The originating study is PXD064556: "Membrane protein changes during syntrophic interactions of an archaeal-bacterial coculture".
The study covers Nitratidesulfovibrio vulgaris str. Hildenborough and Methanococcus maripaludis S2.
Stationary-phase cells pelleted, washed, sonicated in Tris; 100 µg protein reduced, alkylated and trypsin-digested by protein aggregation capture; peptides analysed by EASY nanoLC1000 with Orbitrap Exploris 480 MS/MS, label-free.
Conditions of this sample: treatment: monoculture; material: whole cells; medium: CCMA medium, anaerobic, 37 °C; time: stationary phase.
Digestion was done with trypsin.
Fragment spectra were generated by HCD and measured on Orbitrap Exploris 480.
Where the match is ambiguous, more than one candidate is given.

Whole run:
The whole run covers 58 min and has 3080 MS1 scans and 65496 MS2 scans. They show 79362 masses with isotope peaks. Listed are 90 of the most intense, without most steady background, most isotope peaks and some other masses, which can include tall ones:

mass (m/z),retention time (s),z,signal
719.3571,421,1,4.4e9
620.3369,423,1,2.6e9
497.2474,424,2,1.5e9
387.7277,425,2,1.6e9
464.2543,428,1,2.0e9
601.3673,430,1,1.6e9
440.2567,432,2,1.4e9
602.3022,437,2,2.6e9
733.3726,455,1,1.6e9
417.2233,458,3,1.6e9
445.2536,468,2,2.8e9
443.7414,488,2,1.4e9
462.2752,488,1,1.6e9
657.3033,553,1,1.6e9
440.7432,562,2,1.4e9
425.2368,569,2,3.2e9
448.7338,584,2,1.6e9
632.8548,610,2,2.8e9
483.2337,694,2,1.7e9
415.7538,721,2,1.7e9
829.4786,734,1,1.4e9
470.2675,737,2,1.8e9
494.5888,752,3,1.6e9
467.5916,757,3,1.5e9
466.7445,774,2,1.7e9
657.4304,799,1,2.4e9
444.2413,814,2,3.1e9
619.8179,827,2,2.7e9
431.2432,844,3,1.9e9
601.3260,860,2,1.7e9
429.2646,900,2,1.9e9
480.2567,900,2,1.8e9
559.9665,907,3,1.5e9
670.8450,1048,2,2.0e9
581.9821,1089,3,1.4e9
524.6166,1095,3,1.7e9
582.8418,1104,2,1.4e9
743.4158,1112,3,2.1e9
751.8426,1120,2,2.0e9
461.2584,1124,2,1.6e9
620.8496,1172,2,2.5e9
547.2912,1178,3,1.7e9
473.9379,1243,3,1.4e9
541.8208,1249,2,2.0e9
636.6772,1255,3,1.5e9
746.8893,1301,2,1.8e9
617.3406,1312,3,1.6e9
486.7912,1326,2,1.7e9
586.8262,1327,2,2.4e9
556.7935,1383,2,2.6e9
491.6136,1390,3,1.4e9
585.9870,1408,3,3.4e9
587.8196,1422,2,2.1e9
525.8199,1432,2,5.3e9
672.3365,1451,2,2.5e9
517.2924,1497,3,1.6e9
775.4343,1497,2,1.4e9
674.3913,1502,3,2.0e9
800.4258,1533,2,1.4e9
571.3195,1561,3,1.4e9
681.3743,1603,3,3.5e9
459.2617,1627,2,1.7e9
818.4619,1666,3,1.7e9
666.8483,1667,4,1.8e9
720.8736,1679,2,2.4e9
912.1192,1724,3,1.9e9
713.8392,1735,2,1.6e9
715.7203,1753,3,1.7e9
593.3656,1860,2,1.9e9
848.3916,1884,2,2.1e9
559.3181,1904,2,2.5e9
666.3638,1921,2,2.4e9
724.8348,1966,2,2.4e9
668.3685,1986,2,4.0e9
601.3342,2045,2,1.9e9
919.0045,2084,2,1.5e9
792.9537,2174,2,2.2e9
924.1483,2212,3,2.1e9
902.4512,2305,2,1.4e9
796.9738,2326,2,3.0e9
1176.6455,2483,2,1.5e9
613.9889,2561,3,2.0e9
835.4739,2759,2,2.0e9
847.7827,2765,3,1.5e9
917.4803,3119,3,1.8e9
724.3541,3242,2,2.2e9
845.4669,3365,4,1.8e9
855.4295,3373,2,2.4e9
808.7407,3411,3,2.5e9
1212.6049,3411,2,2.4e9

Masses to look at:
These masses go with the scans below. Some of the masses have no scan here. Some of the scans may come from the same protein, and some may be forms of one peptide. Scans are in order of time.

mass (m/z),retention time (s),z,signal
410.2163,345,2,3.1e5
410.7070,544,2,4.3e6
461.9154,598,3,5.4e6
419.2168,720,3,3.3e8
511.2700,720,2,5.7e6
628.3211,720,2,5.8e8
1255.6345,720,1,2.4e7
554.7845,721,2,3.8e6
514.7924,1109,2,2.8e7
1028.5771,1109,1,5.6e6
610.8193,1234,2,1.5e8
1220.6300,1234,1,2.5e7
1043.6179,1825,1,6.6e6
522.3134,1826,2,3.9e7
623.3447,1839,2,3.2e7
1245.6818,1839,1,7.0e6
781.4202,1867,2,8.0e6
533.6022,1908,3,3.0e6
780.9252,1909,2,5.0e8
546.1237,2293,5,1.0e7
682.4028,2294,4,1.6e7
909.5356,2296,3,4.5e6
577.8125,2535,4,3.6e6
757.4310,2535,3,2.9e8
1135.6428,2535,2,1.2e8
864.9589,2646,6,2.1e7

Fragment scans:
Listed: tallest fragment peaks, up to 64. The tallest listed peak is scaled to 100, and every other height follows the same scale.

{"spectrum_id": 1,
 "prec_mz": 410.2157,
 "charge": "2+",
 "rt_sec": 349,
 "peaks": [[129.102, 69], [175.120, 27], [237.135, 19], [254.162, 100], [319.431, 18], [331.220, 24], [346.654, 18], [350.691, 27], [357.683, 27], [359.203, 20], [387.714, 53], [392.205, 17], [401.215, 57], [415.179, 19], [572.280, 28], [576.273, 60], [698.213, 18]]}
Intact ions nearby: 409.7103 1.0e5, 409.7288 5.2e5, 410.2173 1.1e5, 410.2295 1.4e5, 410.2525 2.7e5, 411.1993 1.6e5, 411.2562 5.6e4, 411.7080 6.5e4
Identified fragments: none
Top hit: no confident match

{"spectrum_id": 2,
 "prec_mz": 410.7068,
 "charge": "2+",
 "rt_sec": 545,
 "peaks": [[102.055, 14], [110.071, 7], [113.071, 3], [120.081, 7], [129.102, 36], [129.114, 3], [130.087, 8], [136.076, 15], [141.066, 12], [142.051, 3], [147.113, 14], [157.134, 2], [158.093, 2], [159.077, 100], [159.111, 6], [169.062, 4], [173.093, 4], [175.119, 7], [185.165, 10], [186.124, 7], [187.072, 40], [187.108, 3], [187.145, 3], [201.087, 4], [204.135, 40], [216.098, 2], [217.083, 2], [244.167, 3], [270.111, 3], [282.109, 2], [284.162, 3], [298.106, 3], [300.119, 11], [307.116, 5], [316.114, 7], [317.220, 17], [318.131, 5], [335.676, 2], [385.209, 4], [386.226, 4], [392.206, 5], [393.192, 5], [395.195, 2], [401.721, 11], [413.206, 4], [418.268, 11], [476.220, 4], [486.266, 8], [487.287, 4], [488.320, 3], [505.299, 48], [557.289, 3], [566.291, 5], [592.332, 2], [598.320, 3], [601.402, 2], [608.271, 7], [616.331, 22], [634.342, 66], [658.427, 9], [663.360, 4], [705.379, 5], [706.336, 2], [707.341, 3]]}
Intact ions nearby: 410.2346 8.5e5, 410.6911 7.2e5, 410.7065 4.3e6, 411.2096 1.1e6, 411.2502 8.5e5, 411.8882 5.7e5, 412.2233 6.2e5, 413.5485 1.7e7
Identified fragments: none
Top hit: no reliable match

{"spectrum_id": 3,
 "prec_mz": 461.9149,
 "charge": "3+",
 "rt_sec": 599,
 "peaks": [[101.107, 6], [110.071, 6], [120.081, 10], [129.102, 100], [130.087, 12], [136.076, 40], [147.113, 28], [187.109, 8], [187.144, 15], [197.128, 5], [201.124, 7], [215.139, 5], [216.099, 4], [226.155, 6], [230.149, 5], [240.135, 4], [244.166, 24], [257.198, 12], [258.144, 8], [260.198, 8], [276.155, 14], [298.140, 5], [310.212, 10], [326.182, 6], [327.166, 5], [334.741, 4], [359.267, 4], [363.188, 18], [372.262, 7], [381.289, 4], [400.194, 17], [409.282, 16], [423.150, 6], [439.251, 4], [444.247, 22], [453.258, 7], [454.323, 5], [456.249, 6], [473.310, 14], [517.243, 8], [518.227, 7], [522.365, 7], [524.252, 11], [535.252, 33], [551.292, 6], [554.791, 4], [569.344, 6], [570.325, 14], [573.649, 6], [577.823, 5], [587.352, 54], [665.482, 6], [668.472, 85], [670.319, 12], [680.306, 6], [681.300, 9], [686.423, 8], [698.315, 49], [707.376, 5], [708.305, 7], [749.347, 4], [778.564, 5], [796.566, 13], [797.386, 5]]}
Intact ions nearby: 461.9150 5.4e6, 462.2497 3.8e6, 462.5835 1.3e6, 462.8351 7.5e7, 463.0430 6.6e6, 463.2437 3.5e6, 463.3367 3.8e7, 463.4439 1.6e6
Identified fragments: 147.11 = y1, 244.17 = y2, 372.26 = y3, 473.31 = y4, 587.35 = y5, 686.42 = y6, 554.79 = y10++, 535.25 = b5, 698.32 = b6, 797.39 = b7, 129.10 = y1-H2O, 130.09 = y1-NH3, 226.16 = y2-H2O, 569.34 = y5-H2O, 570.33 = y5-NH3, 517.24 = b5-H2O, 518.23 = b5-NH3, 680.31 = b6-H2O, 101.11 = a1, 670.32 = a6, 423.15 = SGDY internal, 120.08 = Imm-F, 136.08 = Imm-Y
Top hit: KFSGDYVNTKPK - 99%

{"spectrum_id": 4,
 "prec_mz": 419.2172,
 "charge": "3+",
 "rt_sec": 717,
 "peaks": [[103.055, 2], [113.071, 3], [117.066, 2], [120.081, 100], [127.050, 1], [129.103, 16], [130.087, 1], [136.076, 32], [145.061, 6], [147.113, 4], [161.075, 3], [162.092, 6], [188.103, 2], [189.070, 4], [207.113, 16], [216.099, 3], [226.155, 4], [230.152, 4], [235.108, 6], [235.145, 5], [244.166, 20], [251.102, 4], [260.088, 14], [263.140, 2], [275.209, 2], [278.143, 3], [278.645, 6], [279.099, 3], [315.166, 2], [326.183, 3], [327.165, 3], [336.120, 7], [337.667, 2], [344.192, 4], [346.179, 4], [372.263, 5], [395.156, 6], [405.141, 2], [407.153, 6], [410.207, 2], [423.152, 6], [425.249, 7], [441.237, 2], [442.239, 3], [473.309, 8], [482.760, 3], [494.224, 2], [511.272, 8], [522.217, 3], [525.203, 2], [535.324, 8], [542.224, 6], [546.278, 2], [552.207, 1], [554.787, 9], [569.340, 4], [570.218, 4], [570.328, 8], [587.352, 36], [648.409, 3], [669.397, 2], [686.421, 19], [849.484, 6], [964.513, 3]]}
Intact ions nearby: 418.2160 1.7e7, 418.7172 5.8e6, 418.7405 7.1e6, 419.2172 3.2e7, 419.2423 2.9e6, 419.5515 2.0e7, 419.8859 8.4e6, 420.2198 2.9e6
Against scan 3, the neutral mass is about 128.09 Da lighter. Recurring here: scan 3's y1, y2, y3, y4, y5, y6 and y10++. Moved by the same mass: scan 3's b5 to 407.15 (b4 here), b6 to 570.22 (b5 here).
Identified fragments: 147.11 = y1, 244.17 = y2, 372.26 = y3, 473.31 = y4, 587.35 = y5, 686.42 = y6, 849.48 = y7, 425.25 = y7++, 964.51 = y8, 482.76 = y8++, 511.27 = y9++, 554.79 = y10++, 235.11 = b2, 407.15 = b4, 570.22 = b5, 129.10 = y1-H2O, 130.09 = y1-NH3, 226.16 = y2-H2O, 569.34 = y5-H2O, 570.33 = y5-NH3, 669.40 = y6-NH3, 546.28 = y10-NH3++, 552.21 = b5-H2O, 207.11 = a2, 542.22 = a5, 117.07 = SG-CO internal, 127.05 = SG-H2O internal, 145.06 = SG internal, 188.10 = NT-CO internal, 216.10 = NT internal, 230.15 = TK internal, 235.15 = YV-CO internal, 251.10 = DY-CO internal, 260.09 = SGD internal, 263.14 = YV internal, 279.10 = DY internal, 315.17 = VNT internal, 326.18 = NTK-H2O internal, 336.12 = GDY internal, 344.19 = NTK internal, 423.15 = SGDY internal, 120.08 = Imm-F, 136.08 = Imm-Y
Top hit: FSGDYVNTKPK - 99%

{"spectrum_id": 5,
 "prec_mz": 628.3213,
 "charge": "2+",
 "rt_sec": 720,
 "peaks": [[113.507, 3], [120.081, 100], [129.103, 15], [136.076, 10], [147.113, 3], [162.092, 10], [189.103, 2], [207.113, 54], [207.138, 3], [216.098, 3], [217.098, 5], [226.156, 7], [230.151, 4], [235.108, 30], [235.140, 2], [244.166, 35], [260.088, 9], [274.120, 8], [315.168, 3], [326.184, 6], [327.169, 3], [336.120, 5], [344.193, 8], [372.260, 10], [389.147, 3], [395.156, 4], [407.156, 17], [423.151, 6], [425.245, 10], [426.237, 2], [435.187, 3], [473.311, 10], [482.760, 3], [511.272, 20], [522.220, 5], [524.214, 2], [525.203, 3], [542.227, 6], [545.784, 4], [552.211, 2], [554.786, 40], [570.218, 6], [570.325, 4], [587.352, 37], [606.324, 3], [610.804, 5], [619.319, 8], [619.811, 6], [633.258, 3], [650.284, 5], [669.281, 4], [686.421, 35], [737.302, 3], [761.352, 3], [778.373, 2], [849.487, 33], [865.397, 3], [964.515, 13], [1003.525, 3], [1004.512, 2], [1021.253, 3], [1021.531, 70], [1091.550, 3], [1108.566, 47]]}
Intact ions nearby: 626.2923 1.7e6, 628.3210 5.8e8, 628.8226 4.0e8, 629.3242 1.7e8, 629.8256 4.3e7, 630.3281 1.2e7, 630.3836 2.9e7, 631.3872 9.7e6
Same neutral mass as scan 4, in a different charge state and at about the same time. Shared peaks include that scan's y5, y6, y7, y7++, y8, y8++, y9++ and y10++.
Identified fragments: 147.11 = y1, 244.17 = y2, 372.26 = y3, 473.31 = y4, 587.35 = y5, 686.42 = y6, 849.49 = y7, 425.25 = y7++, 964.52 = y8, 482.76 = y8++, 1021.53 = y9, 511.27 = y9++, 1108.57 = y10, 554.79 = y10++, 235.11 = b2, 407.16 = b4, 570.22 = b5, 669.28 = b6, 129.10 = y1-H2O, 226.16 = y2-H2O, 570.33 = y5-NH3, 1003.53 = y9-H2O, 1004.51 = y9-NH3, 1091.55 = y10-NH3, 545.78 = y10-H2O++, 217.10 = b2-H2O, 274.12 = b3-H2O, 389.15 = b4-H2O, 552.21 = b5-H2O, 207.11 = a2, 542.23 = a5, 619.32 = p-H2O++, 619.81 = p-NH3++, 216.10 = NT internal, 230.15 = TK internal, 260.09 = SGD internal, 315.17 = VNT internal, 326.18 = NTK-H2O internal, 336.12 = GDY internal, 344.19 = NTK internal, 423.15 = SGDY internal, 435.19 = GDYV internal, 120.08 = Imm-F, 136.08 = Imm-Y
Top hit: FSGDYVNTKPK - 99%

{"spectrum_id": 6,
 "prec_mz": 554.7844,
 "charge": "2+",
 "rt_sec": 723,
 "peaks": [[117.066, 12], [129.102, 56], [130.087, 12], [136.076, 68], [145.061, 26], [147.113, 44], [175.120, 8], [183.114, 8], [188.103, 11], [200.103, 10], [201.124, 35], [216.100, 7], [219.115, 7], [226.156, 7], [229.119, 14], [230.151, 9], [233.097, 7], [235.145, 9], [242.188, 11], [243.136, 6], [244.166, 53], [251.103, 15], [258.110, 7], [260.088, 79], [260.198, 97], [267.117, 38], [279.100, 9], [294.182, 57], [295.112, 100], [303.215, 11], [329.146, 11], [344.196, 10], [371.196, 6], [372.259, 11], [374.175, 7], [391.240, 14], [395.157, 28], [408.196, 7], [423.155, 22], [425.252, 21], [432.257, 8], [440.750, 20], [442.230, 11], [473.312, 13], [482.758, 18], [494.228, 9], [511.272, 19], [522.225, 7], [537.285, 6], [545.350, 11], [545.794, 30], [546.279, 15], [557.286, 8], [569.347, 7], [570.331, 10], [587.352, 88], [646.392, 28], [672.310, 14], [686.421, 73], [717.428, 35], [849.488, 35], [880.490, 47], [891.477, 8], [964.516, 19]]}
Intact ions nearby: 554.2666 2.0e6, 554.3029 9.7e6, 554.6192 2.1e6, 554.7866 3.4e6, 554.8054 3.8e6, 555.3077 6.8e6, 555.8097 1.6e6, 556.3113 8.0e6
Relative to scan 5, this peptide measures about 147.07 Da lighter. The two peak together, so the shorter may have broken off the longer in the ion source. The peaks in common include that scan's y4, y5, y6, y7, y7++, y8, y8++ and y9++. Shifted by that mass: that scan's b4 to 260.09 (b3 here), b5 to 423.16 (b4 here).
Identified fragments: 147.11 = y1, 244.17 = y2, 372.26 = y3, 473.31 = y4, 587.35 = y5, 294.18 = y5++, 686.42 = y6, 849.49 = y7, 425.25 = y7++, 964.52 = y8, 482.76 = y8++, 511.27 = y9++, 145.06 = b2, 260.09 = b3, 423.16 = b4, 522.23 = b5, 129.10 = y1-H2O, 130.09 = y1-NH3, 226.16 = y2-H2O, 569.35 = y5-H2O, 570.33 = y5-NH3, 117.07 = a2, 395.16 = a4, 494.23 = a5, 546.28 = p-NH3++, 188.10 = NT-CO internal, 216.10 = NT internal, 230.15 = TK internal, 251.10 = DY-CO internal, 279.10 = DY internal, 344.20 = NTK internal, 136.08 = Imm-Y
Top hit: SGDYVNTKPK - 99%

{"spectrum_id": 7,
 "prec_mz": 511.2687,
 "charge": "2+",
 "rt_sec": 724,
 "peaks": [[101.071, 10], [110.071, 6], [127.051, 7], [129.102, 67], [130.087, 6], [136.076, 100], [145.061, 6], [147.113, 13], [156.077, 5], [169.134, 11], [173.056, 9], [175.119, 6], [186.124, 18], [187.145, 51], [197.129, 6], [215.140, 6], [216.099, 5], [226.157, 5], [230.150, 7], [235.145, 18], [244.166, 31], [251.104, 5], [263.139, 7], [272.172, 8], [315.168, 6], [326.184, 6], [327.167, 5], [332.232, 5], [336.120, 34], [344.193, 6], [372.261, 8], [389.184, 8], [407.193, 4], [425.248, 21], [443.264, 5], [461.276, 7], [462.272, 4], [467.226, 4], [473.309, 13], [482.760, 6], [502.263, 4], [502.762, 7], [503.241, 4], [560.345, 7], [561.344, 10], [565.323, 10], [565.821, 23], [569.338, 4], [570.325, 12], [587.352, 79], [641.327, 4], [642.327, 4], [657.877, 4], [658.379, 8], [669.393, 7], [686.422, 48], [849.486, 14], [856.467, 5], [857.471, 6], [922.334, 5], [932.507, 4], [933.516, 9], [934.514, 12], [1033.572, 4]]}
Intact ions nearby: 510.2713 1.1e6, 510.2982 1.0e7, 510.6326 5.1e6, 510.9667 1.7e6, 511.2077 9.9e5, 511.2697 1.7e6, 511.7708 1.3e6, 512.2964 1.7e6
Relative to scan 6, the neutral mass is about 87.03 Da lighter. The two peak together, so the shorter may have broken off the longer in the ion source. The peaks in common include that scan's y2, y3, y4, y5, y6, y7, y7++ and y8++. Moved by the same mass: that scan's b3 to 173.06 (b2 here), b4 to 336.12 (b3 here).
Identified fragments: 147.11 = y1, 244.17 = y2, 372.26 = y3, 473.31 = y4, 587.35 = y5, 686.42 = y6, 849.49 = y7, 425.25 = y7++, 482.76 = y8++, 173.06 = b2, 336.12 = b3, 129.10 = y1-H2O, 130.09 = y1-NH3, 226.16 = y2-H2O, 569.34 = y5-H2O, 570.33 = y5-NH3, 669.39 = y6-NH3, 145.06 = a2, 502.26 = p-H2O++, 502.76 = p-NH3++, 216.10 = NT internal, 230.15 = TK internal, 235.15 = YV-CO internal, 263.14 = YV internal, 315.17 = VNT internal, 326.18 = NTK-H2O internal, 344.19 = NTK internal, 443.26 = VNTK internal, 136.08 = Imm-Y
Top hit: GDYVNTKPK - 99%

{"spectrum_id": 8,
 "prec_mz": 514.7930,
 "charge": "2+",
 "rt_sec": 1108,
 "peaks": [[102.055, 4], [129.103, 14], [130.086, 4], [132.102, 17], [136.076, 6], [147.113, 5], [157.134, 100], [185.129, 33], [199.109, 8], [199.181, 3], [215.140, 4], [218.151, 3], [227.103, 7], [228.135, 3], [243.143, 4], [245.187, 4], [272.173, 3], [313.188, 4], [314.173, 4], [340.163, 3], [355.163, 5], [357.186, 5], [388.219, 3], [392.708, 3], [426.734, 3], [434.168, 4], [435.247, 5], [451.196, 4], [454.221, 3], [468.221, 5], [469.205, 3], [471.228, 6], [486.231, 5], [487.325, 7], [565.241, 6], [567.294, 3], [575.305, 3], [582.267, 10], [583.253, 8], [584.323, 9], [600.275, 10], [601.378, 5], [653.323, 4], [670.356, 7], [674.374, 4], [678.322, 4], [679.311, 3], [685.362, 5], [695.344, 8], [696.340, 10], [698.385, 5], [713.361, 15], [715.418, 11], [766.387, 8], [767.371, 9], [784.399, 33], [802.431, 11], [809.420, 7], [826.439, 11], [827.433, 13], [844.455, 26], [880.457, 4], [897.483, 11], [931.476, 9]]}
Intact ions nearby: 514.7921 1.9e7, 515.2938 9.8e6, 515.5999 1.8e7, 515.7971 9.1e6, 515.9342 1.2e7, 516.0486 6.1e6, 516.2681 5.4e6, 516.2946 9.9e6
Identified fragments: 132.10 = y1, 245.19 = y2, 487.33 = y4, 601.38 = y5, 715.42 = y6, 844.46 = y7, 185.13 = b2, 314.17 = b3, 670.36 = b6, 784.40 = b7, 392.71 = b7++, 897.48 = b8, 698.39 = y6-NH3, 826.44 = y7-H2O, 827.43 = y7-NH3, 653.32 = b6-NH3, 766.39 = b7-H2O, 767.37 = b7-NH3, 880.46 = b8-NH3, 157.13 = a2, 228.14 = NL internal, 486.23 = ENNK internal, 102.06 = Imm-E
Top hit: AIENNKNLI - 99%

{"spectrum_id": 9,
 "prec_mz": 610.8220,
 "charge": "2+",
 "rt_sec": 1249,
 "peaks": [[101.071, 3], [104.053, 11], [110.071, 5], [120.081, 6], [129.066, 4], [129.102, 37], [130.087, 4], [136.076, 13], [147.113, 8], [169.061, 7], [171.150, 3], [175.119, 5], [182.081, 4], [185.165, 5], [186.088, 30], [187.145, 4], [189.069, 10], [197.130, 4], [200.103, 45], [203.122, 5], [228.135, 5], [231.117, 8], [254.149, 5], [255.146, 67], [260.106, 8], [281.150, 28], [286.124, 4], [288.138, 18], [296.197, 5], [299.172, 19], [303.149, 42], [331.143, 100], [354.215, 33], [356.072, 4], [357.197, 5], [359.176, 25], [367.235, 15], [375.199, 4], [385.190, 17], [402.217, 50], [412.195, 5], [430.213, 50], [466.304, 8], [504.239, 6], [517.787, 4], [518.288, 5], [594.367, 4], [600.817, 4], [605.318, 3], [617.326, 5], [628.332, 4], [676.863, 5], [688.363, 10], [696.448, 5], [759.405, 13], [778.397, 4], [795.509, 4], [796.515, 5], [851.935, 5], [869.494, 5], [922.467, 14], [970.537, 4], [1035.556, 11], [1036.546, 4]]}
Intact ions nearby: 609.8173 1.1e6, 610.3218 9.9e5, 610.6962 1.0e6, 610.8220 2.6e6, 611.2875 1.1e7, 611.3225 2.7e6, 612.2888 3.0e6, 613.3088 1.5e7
Identified fragments: 147.11 = y1, 375.20 = y3, 504.24 = y4, 617.33 = y5, 688.36 = y6, 759.41 = y7, 922.47 = y8, 1035.56 = y9, 186.09 = b2, 299.17 = b3, 129.10 = y1-H2O, 130.09 = y1-NH3, 169.06 = b2-NH3, 101.07 = Imm-Q, 136.08 = Imm-Y
Top hit: GQLYAAIENNK - 99%

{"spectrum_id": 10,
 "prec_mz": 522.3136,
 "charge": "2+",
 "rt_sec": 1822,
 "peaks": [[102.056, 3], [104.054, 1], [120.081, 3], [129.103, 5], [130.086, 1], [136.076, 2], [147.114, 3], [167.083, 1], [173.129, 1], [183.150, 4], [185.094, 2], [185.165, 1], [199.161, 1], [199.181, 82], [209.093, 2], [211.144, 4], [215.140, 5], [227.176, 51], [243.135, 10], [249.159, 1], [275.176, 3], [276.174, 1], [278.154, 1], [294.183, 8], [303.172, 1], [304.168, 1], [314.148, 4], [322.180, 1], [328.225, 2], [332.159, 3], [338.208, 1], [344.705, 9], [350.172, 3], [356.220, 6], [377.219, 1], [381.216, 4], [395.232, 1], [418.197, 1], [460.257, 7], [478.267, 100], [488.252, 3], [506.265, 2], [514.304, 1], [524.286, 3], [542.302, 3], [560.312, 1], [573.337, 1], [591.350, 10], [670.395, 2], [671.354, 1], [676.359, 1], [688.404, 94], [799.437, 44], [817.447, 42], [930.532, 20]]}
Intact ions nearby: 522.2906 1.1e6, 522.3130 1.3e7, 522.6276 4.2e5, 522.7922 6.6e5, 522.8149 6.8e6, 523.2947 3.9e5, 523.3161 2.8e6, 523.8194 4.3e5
Identified fragments: 147.11 = y1, 294.18 = y2, 381.22 = y3, 478.27 = y4, 591.35 = y5, 688.40 = y6, 344.71 = y6++, 817.45 = y7, 930.53 = y8, 227.18 = b2, 356.22 = b3, 129.10 = y1-H2O, 130.09 = y1-NH3, 460.26 = y4-H2O, 573.34 = y5-H2O, 670.40 = y6-H2O, 799.44 = y7-H2O, 338.21 = b3-H2O, 199.18 = a2, 328.23 = a3, 167.08 = PS-H2O internal, 183.15 = PL-CO internal, 185.09 = PS internal, 211.14 = PL internal, 215.14 = LE-CO internal, 243.14 = LE internal, 314.15 = PSF-H2O internal, 332.16 = PSF internal, 395.23 = PLPS internal, 542.30 = PLPSF internal, 102.06 = Imm-E, 120.08 = Imm-F
Top hit: ILEPLPSFK - 99%

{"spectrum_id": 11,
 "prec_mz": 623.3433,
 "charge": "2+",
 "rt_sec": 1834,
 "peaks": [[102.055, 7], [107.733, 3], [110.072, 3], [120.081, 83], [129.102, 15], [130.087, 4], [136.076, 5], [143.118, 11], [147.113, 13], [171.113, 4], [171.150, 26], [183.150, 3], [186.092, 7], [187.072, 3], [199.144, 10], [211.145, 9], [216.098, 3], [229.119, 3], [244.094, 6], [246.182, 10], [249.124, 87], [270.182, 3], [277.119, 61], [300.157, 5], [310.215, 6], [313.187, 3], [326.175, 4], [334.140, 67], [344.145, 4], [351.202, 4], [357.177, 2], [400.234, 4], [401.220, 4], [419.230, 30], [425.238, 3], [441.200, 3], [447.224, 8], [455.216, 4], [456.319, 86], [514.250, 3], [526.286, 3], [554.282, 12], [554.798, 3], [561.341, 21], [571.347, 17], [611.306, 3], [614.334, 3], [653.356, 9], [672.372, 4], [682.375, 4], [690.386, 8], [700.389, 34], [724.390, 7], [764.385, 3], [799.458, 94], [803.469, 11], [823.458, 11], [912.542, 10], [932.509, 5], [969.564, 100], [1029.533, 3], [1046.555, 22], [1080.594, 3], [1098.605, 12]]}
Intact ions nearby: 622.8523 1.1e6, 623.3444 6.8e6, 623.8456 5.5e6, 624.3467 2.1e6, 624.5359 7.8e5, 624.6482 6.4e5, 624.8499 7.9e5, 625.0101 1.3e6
Identified fragments: 147.11 = y1, 246.18 = y2, 456.32 = y4, 571.35 = y5, 700.39 = y6, 799.46 = y7, 400.23 = y7++, 912.54 = y8, 969.56 = y9, 1098.61 = y10, 277.12 = b2, 334.14 = b3, 447.22 = b4, 129.10 = y1-H2O, 130.09 = y1-NH3, 682.38 = y6-H2O, 1080.59 = y10-H2O, 249.12 = a2, 419.23 = a4, 614.33 = p-H2O++, 143.12 = GI-CO internal, 171.11 = GI internal, 183.15 = PL-CO internal, 187.07 = EG internal, 211.15 = PL internal, 229.12 = VE internal, 270.18 = GIV internal, 300.16 = EGI internal, 310.22 = PLV internal, 344.15 = VED internal, 425.24 = DPLV internal, 441.20 = VEDP internal, 455.22 = EDPL internal, 102.06 = Imm-E, 120.08 = Imm-F
Top hit: FEGIVEDPLVK - 99%

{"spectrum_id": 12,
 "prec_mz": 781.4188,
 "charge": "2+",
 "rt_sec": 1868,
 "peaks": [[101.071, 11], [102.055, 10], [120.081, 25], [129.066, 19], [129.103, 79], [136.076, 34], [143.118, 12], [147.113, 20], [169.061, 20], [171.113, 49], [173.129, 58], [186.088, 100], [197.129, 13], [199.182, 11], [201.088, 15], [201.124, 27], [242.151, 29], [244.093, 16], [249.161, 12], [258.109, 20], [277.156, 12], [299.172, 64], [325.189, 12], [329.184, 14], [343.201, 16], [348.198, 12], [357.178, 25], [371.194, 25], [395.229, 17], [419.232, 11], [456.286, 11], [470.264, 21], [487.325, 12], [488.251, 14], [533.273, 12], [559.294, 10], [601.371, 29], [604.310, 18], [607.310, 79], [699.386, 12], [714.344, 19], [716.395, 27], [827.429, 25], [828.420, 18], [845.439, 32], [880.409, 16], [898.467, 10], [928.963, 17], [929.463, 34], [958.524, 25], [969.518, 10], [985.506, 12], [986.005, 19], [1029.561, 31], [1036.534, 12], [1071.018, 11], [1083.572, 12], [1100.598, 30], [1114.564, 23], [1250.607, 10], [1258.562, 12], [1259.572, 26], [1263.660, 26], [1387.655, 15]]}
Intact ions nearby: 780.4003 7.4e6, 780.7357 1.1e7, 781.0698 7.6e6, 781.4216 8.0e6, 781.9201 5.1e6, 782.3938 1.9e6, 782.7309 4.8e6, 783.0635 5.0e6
Compared with scan 9, the neutral mass is about 341.19 Da heavier. The peaks in common include scan 9's b2 and b3. Shifted by that mass: scan 9's y3 to 716.40 (y6 here), y4 to 845.44 (y7 here), y5 to 958.52 (y8 here), y6 to 1029.56 (y9 here), y7 to 1100.60 (y10 here).
Identified fragments: 487.33 = y4, 601.37 = y5, 716.40 = y6, 845.44 = y7, 958.52 = y8, 1029.56 = y9, 1100.60 = y10, 1263.66 = y11, 186.09 = b2, 299.17 = b3, 533.27 = b5, 604.31 = b6, 827.43 = y7-H2O, 1083.57 = y10-NH3, 169.06 = b2-NH3, 699.39 = b7-H2O, 828.42 = b8-H2O, 419.23 = LYAA internal, 101.07 = Imm-Q, 102.06 = Imm-E, 136.08 = Imm-Y
Top hit: GQLYAAIEN[Deamidated]NKNLI - 90% / GQLYAAIENN[Deamidated]KNLI - 5%

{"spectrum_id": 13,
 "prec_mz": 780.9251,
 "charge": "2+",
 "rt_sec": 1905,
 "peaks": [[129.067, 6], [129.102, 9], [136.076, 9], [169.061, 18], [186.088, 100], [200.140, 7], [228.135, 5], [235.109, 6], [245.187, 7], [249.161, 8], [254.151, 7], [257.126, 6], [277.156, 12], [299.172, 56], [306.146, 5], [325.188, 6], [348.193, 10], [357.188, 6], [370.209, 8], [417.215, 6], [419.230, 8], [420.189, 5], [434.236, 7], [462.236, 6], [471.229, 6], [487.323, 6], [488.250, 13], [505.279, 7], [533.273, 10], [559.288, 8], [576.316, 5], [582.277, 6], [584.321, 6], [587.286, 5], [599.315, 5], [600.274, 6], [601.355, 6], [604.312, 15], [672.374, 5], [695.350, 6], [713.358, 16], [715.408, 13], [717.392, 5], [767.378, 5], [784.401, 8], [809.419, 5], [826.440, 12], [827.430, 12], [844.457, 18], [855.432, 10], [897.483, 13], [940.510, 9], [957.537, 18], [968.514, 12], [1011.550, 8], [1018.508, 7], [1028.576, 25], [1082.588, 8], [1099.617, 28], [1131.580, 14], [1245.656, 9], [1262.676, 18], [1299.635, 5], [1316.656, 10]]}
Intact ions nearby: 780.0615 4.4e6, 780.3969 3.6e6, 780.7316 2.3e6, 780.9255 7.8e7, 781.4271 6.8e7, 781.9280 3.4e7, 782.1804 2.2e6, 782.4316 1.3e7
Against scan 12, this peptide measures about 0.99 Da lighter. Recurring here: scan 12's b2, b3, b5, b6 and y4. Moved by the same mass: that scan's y6 to 715.41, y7 to 844.46, y8 to 957.54, y9 to 1028.58, y10 to 1099.62.
Identified fragments: 245.19 = y2, 487.32 = y4, 715.41 = y6, 844.46 = y7, 957.54 = y8, 1028.58 = y9, 1099.62 = y10, 1262.68 = y11, 186.09 = b2, 299.17 = b3, 462.24 = b4, 533.27 = b5, 604.31 = b6, 717.39 = b7, 1316.66 = b12, 826.44 = y7-H2O, 827.43 = y7-NH3, 940.51 = y8-NH3, 1011.55 = y9-NH3, 1082.59 = y10-NH3, 1245.66 = y11-NH3, 169.06 = b2-NH3, 587.29 = b6-NH3, 1299.64 = b12-NH3, 505.28 = a5, 576.32 = a6, 200.14 = NL-CO internal, 228.14 = NL internal, 235.11 = YA internal, 249.16 = LY-CO internal, 277.16 = LY internal, 306.15 = YAA internal, 348.19 = LYA internal, 357.19 = NNK internal, 419.23 = LYAA internal, 471.23 = NNKN internal, 136.08 = Imm-Y
Top hit: GQLYAAIENNKNLI - 99%

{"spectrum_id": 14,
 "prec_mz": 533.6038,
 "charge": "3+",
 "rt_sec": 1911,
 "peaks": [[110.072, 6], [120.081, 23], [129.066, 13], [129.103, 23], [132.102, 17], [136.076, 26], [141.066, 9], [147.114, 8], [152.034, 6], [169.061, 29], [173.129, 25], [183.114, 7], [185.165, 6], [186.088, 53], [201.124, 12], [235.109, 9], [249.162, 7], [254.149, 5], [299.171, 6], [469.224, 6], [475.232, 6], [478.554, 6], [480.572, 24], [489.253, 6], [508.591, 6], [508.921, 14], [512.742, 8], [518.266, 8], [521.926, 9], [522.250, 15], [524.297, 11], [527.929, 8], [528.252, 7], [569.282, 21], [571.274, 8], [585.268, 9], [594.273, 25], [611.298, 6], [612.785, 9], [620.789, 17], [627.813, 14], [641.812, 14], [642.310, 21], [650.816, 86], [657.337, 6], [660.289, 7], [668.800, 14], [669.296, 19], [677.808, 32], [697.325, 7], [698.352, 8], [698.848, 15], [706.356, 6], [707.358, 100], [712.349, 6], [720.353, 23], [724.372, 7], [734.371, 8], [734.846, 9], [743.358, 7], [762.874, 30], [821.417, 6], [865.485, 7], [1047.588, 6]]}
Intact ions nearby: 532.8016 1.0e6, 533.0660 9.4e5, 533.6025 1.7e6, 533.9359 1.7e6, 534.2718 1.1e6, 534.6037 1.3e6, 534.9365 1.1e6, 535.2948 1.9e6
Identified fragments: 132.10 = y1, 569.28 = y10++, 650.82 = y11++, 707.36 = y12++, 186.09 = b2, 299.17 = b3, 620.79 = b11++, 677.81 = b12++, 641.81 = y11-H2O++, 642.31 = y11-NH3++, 698.35 = y12-H2O++, 698.85 = y12-NH3++, 762.87 = y13-NH3++, 169.06 = b2-NH3, 668.80 = b12-H2O++, 669.30 = b12-NH3++, 527.93 = p-NH3+++, 235.11 = YA internal, 136.08 = Imm-Y
Top hit: GQLYAAIENNKNLI + a potassium ion in place of a proton (+37.956 Da) (site open) - 35%

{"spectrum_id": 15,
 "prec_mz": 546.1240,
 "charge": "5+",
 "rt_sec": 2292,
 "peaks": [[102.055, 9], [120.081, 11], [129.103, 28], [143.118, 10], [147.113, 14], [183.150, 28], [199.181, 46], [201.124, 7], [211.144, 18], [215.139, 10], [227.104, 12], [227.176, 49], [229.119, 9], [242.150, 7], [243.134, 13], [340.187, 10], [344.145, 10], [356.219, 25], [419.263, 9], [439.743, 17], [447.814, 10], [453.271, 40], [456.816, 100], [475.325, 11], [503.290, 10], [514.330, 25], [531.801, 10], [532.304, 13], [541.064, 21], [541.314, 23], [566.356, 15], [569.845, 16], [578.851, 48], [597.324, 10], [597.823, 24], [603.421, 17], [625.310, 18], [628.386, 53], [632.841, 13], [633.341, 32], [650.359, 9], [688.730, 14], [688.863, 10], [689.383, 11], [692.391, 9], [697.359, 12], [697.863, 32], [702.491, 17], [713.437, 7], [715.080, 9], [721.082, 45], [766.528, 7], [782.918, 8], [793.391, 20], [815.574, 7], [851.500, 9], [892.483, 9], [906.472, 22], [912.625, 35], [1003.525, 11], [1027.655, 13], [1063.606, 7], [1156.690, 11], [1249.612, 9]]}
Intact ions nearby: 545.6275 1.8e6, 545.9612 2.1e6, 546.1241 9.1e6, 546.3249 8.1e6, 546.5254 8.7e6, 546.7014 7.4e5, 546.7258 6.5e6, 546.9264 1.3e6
Against scan 10, the neutral mass is about 1682.97 Da heavier. Shared peaks include that scan's b2, b3 and y1.
Identified fragments: 147.11 = y1, 475.33 = y4, 603.42 = y5, 702.49 = y6, 815.57 = y7, 912.63 = y8, 456.82 = y8++, 1027.66 = y9, 514.33 = y9++, 1156.69 = y10, 578.85 = y10++, 628.39 = y11++, 419.26 = y11+++, 713.44 = y13++, 851.50 = y15++, 688.73 = y18+++, 721.08 = y19+++, 227.18 = b2, 356.22 = b3, 453.27 = b4, 566.36 = b5, 129.10 = y1-H2O, 447.81 = y8-H2O++, 569.85 = y10-H2O++, 199.18 = a2, 183.15 = PL-CO internal, 201.12 = LS internal, 211.14 = PL internal, 215.14 = LE-CO internal, 227.10 = EP internal, 229.12 = VE internal, 243.13 = LE internal, 340.19 = LEP internal, 344.15 = VED internal, 102.06 = Imm-E, 120.08 = Imm-F
Top hit: ILEPLPSFKFEGIVEDPLVKLSKK - 99%

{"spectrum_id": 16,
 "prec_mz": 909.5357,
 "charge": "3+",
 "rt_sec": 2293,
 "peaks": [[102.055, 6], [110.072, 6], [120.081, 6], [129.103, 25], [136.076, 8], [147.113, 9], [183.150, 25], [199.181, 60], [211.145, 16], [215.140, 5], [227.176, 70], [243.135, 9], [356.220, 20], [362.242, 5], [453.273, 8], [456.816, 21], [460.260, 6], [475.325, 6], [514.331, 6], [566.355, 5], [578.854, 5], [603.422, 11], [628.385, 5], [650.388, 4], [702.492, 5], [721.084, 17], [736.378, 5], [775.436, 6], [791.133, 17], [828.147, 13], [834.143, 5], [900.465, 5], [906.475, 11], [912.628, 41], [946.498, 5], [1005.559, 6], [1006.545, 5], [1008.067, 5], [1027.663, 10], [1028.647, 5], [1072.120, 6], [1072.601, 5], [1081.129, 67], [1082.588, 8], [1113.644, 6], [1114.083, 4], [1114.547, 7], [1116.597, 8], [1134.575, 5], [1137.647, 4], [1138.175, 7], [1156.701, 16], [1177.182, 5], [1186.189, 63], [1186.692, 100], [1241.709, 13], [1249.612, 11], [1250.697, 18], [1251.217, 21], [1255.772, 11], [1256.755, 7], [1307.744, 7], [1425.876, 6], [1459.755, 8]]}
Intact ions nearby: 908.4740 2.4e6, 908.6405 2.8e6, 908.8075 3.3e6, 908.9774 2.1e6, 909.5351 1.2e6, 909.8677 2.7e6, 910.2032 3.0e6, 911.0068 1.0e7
Same neutral mass as scan 15, at another charge and at about the same time. Recurring here: scan 15's y6, y8, y8++, y9, y9++, y10, y10++ and y11++.
Identified fragments: 147.11 = y1, 362.24 = y3, 475.33 = y4, 603.42 = y5, 702.49 = y6, 912.63 = y8, 456.82 = y8++, 1027.66 = y9, 514.33 = y9++, 1156.70 = y10, 578.85 = y10++, 1255.77 = y11, 628.39 = y11++, 1425.88 = y13, 1081.13 = y19++, 1137.65 = y20++, 1186.19 = y21++, 791.13 = y21+++, 1250.70 = y22++, 834.14 = y22+++, 227.18 = b2, 356.22 = b3, 453.27 = b4, 566.36 = b5, 129.10 = y1-H2O, 1072.12 = y19-H2O++, 1072.60 = y19-NH3++, 1177.18 = y21-H2O++, 1241.71 = y22-H2O++, 199.18 = a2, 183.15 = PL-CO internal, 211.15 = PL internal, 215.14 = LE-CO internal, 243.14 = LE internal, 460.26 = PSFK internal, 102.06 = Imm-E, 120.08 = Imm-F, 1186.69 = y21++ isotope
Top hit: ILEPLPSFKFEGIVEDPLVKLSKK - 99%

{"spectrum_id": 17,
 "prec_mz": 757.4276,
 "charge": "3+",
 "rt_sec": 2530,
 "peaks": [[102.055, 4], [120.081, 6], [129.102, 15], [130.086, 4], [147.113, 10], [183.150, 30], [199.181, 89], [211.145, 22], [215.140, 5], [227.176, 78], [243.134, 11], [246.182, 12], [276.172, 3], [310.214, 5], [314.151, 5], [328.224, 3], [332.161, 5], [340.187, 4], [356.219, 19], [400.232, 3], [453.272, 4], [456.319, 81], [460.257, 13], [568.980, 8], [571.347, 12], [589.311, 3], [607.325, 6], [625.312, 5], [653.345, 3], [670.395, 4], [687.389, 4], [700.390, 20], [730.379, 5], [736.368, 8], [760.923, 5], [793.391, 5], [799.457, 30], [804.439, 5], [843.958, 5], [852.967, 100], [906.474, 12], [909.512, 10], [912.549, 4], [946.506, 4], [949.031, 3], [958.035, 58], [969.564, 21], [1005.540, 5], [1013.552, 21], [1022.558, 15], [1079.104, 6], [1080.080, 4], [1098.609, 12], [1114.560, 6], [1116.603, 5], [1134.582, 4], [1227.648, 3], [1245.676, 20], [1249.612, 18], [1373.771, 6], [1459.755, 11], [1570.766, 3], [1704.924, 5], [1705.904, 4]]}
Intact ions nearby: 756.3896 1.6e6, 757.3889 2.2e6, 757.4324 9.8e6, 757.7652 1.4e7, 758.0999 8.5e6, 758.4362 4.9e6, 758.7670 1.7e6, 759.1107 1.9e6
Relative to scan 15, the neutral mass is about 456.32 Da lighter. The peaks in common include scan 15's b2, b3, b4 and y1. Shifted by that mass, divided by the ion's charge: scan 15's y11++ to 400.23 (y7++ here).
Identified fragments: 147.11 = y1, 246.18 = y2, 456.32 = y4, 571.35 = y5, 700.39 = y6, 799.46 = y7, 400.23 = y7++, 912.55 = y8, 969.56 = y9, 1098.61 = y10, 1245.68 = y11, 1373.77 = y12, 687.39 = y12++, 760.92 = y13++, 804.44 = y14++, 1704.92 = y15, 852.97 = y15++, 909.51 = y16++, 958.04 = y17++, 1022.56 = y18++, 1079.10 = y19++, 227.18 = b2, 356.22 = b3, 453.27 = b4, 129.10 = y1-H2O, 130.09 = y1-NH3, 843.96 = y15-H2O++, 949.03 = y17-H2O++, 1013.55 = y18-H2O++, 199.18 = a2, 328.22 = a3, 183.15 = PL-CO internal, 211.15 = PL internal, 215.14 = LE-CO internal, 243.13 = LE internal, 276.17 = FK internal, 310.21 = PLV internal, 314.15 = PSF-H2O internal, 332.16 = PSF internal, 340.19 = LEP internal, 460.26 = PSFK internal, 607.33 = PSFKF internal, 670.40 = PLPSFK internal, 736.37 = PSFKFE internal, 102.06 = Imm-E, 120.08 = Imm-F
Top hit: ILEPLPSFKFEGIVEDPLVK - 99%

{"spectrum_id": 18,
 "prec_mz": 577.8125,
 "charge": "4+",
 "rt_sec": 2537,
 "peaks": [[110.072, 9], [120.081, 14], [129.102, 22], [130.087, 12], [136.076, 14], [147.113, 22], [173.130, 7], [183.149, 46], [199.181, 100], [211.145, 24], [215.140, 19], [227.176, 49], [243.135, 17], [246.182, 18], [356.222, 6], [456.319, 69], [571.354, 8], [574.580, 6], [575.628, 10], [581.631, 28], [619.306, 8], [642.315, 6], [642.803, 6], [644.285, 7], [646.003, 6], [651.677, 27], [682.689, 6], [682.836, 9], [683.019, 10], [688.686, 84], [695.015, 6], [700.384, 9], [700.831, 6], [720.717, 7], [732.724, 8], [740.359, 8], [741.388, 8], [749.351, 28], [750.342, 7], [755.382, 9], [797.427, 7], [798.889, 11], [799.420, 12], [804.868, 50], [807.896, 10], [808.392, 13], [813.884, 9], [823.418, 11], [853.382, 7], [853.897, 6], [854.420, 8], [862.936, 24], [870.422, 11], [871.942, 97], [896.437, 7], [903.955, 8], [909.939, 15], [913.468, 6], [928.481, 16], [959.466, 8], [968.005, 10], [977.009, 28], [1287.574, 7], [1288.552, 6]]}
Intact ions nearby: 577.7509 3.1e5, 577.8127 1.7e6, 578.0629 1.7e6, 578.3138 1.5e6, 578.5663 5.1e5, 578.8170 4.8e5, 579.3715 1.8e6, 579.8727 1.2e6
Compared with scan 17, the neutral mass is about 37.96 Da heavier. The peaks in common include that scan's b2, b3, y1, y2, y4, y5 and y6. Shifted by that mass, divided by the ion's charge: that scan's y14++ to 823.42, y15++ to 871.94, y16++ to 928.48, y17++ to 977.01.
Identified fragments: 147.11 = y1, 246.18 = y2, 456.32 = y4, 571.35 = y5, 700.38 = y6, 642.32 = y11++, 823.42 = y14++, 871.94 = y15++, 581.63 = y15+++, 928.48 = y16++, 977.01 = y17++, 651.68 = y17+++, 227.18 = b2, 356.22 = b3, 755.38 = b13++, 129.10 = y1-H2O, 130.09 = y1-NH3, 862.94 = y15-H2O++, 968.01 = y17-H2O++, 199.18 = a2, 183.15 = PL-CO internal, 211.15 = PL internal, 215.14 = LE-CO internal, 243.14 = LE internal, 120.08 = Imm-F
Top hit: ILEPLPSFKFEGIVEDPLVK and a calcium ion in place of two protons (+37.947 Da), position not fixed by the fragments - 90%

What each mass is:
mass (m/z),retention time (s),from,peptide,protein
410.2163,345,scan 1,unassigned,-
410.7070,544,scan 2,unassigned,-
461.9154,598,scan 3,KFSGDYVNTKPK,fwdC
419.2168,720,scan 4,FSGDYVNTKPK,fwdC
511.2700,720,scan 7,GDYVNTKPK,fwdC
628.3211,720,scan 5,FSGDYVNTKPK,fwdC
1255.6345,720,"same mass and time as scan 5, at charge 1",FSGDYVNTKPK,fwdC
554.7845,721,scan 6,SGDYVNTKPK,fwdC
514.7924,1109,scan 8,AIENNKNLI,fwdC
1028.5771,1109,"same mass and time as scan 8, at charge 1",AIENNKNLI,fwdC
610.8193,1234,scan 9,GQLYAAIENNK,fwdC
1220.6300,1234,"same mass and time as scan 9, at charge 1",GQLYAAIENNK,fwdC
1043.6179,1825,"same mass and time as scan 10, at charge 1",ILEPLPSFK,fwdC
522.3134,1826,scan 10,ILEPLPSFK,fwdC
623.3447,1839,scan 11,FEGIVEDPLVK,fwdC
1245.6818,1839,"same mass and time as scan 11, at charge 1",FEGIVEDPLVK,fwdC
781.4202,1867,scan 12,GQLYAAIEN[Deamidated]NKNLI (site uncertain),fwdC
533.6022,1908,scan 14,"GQLYAAIENNKNLI plus a potassium ion in place of a proton (+37.956 Da), site not determined (only a guess)","fwdC, if the peptide is right"
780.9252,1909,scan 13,GQLYAAIENNKNLI,fwdC
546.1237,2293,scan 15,ILEPLPSFKFEGIVEDPLVKLSKK,fwdC
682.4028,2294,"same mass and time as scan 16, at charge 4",ILEPLPSFKFEGIVEDPLVKLSKK,fwdC
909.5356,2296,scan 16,ILEPLPSFKFEGIVEDPLVKLSKK,fwdC
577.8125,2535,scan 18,ILEPLPSFKFEGIVEDPLVK + a calcium ion in place of two protons (+37.947 Da) (site open),fwdC
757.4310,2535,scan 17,ILEPLPSFKFEGIVEDPLVK,fwdC
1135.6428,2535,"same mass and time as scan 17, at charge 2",ILEPLPSFKFEGIVEDPLVK,fwdC
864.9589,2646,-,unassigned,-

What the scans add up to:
- Scans 3, 4, 5, 6, 7, 8, 9, 10, 11, 12, 13, 15, 16, 17 and 18: 11 peptides of Tungsten-containing formylmethanofuran dehydrogenase 2 subunit C (fwdC, P0CW43). These scans cover residues 212-235 and 247-272 of its 272 residues. Scan 14 may belong here too.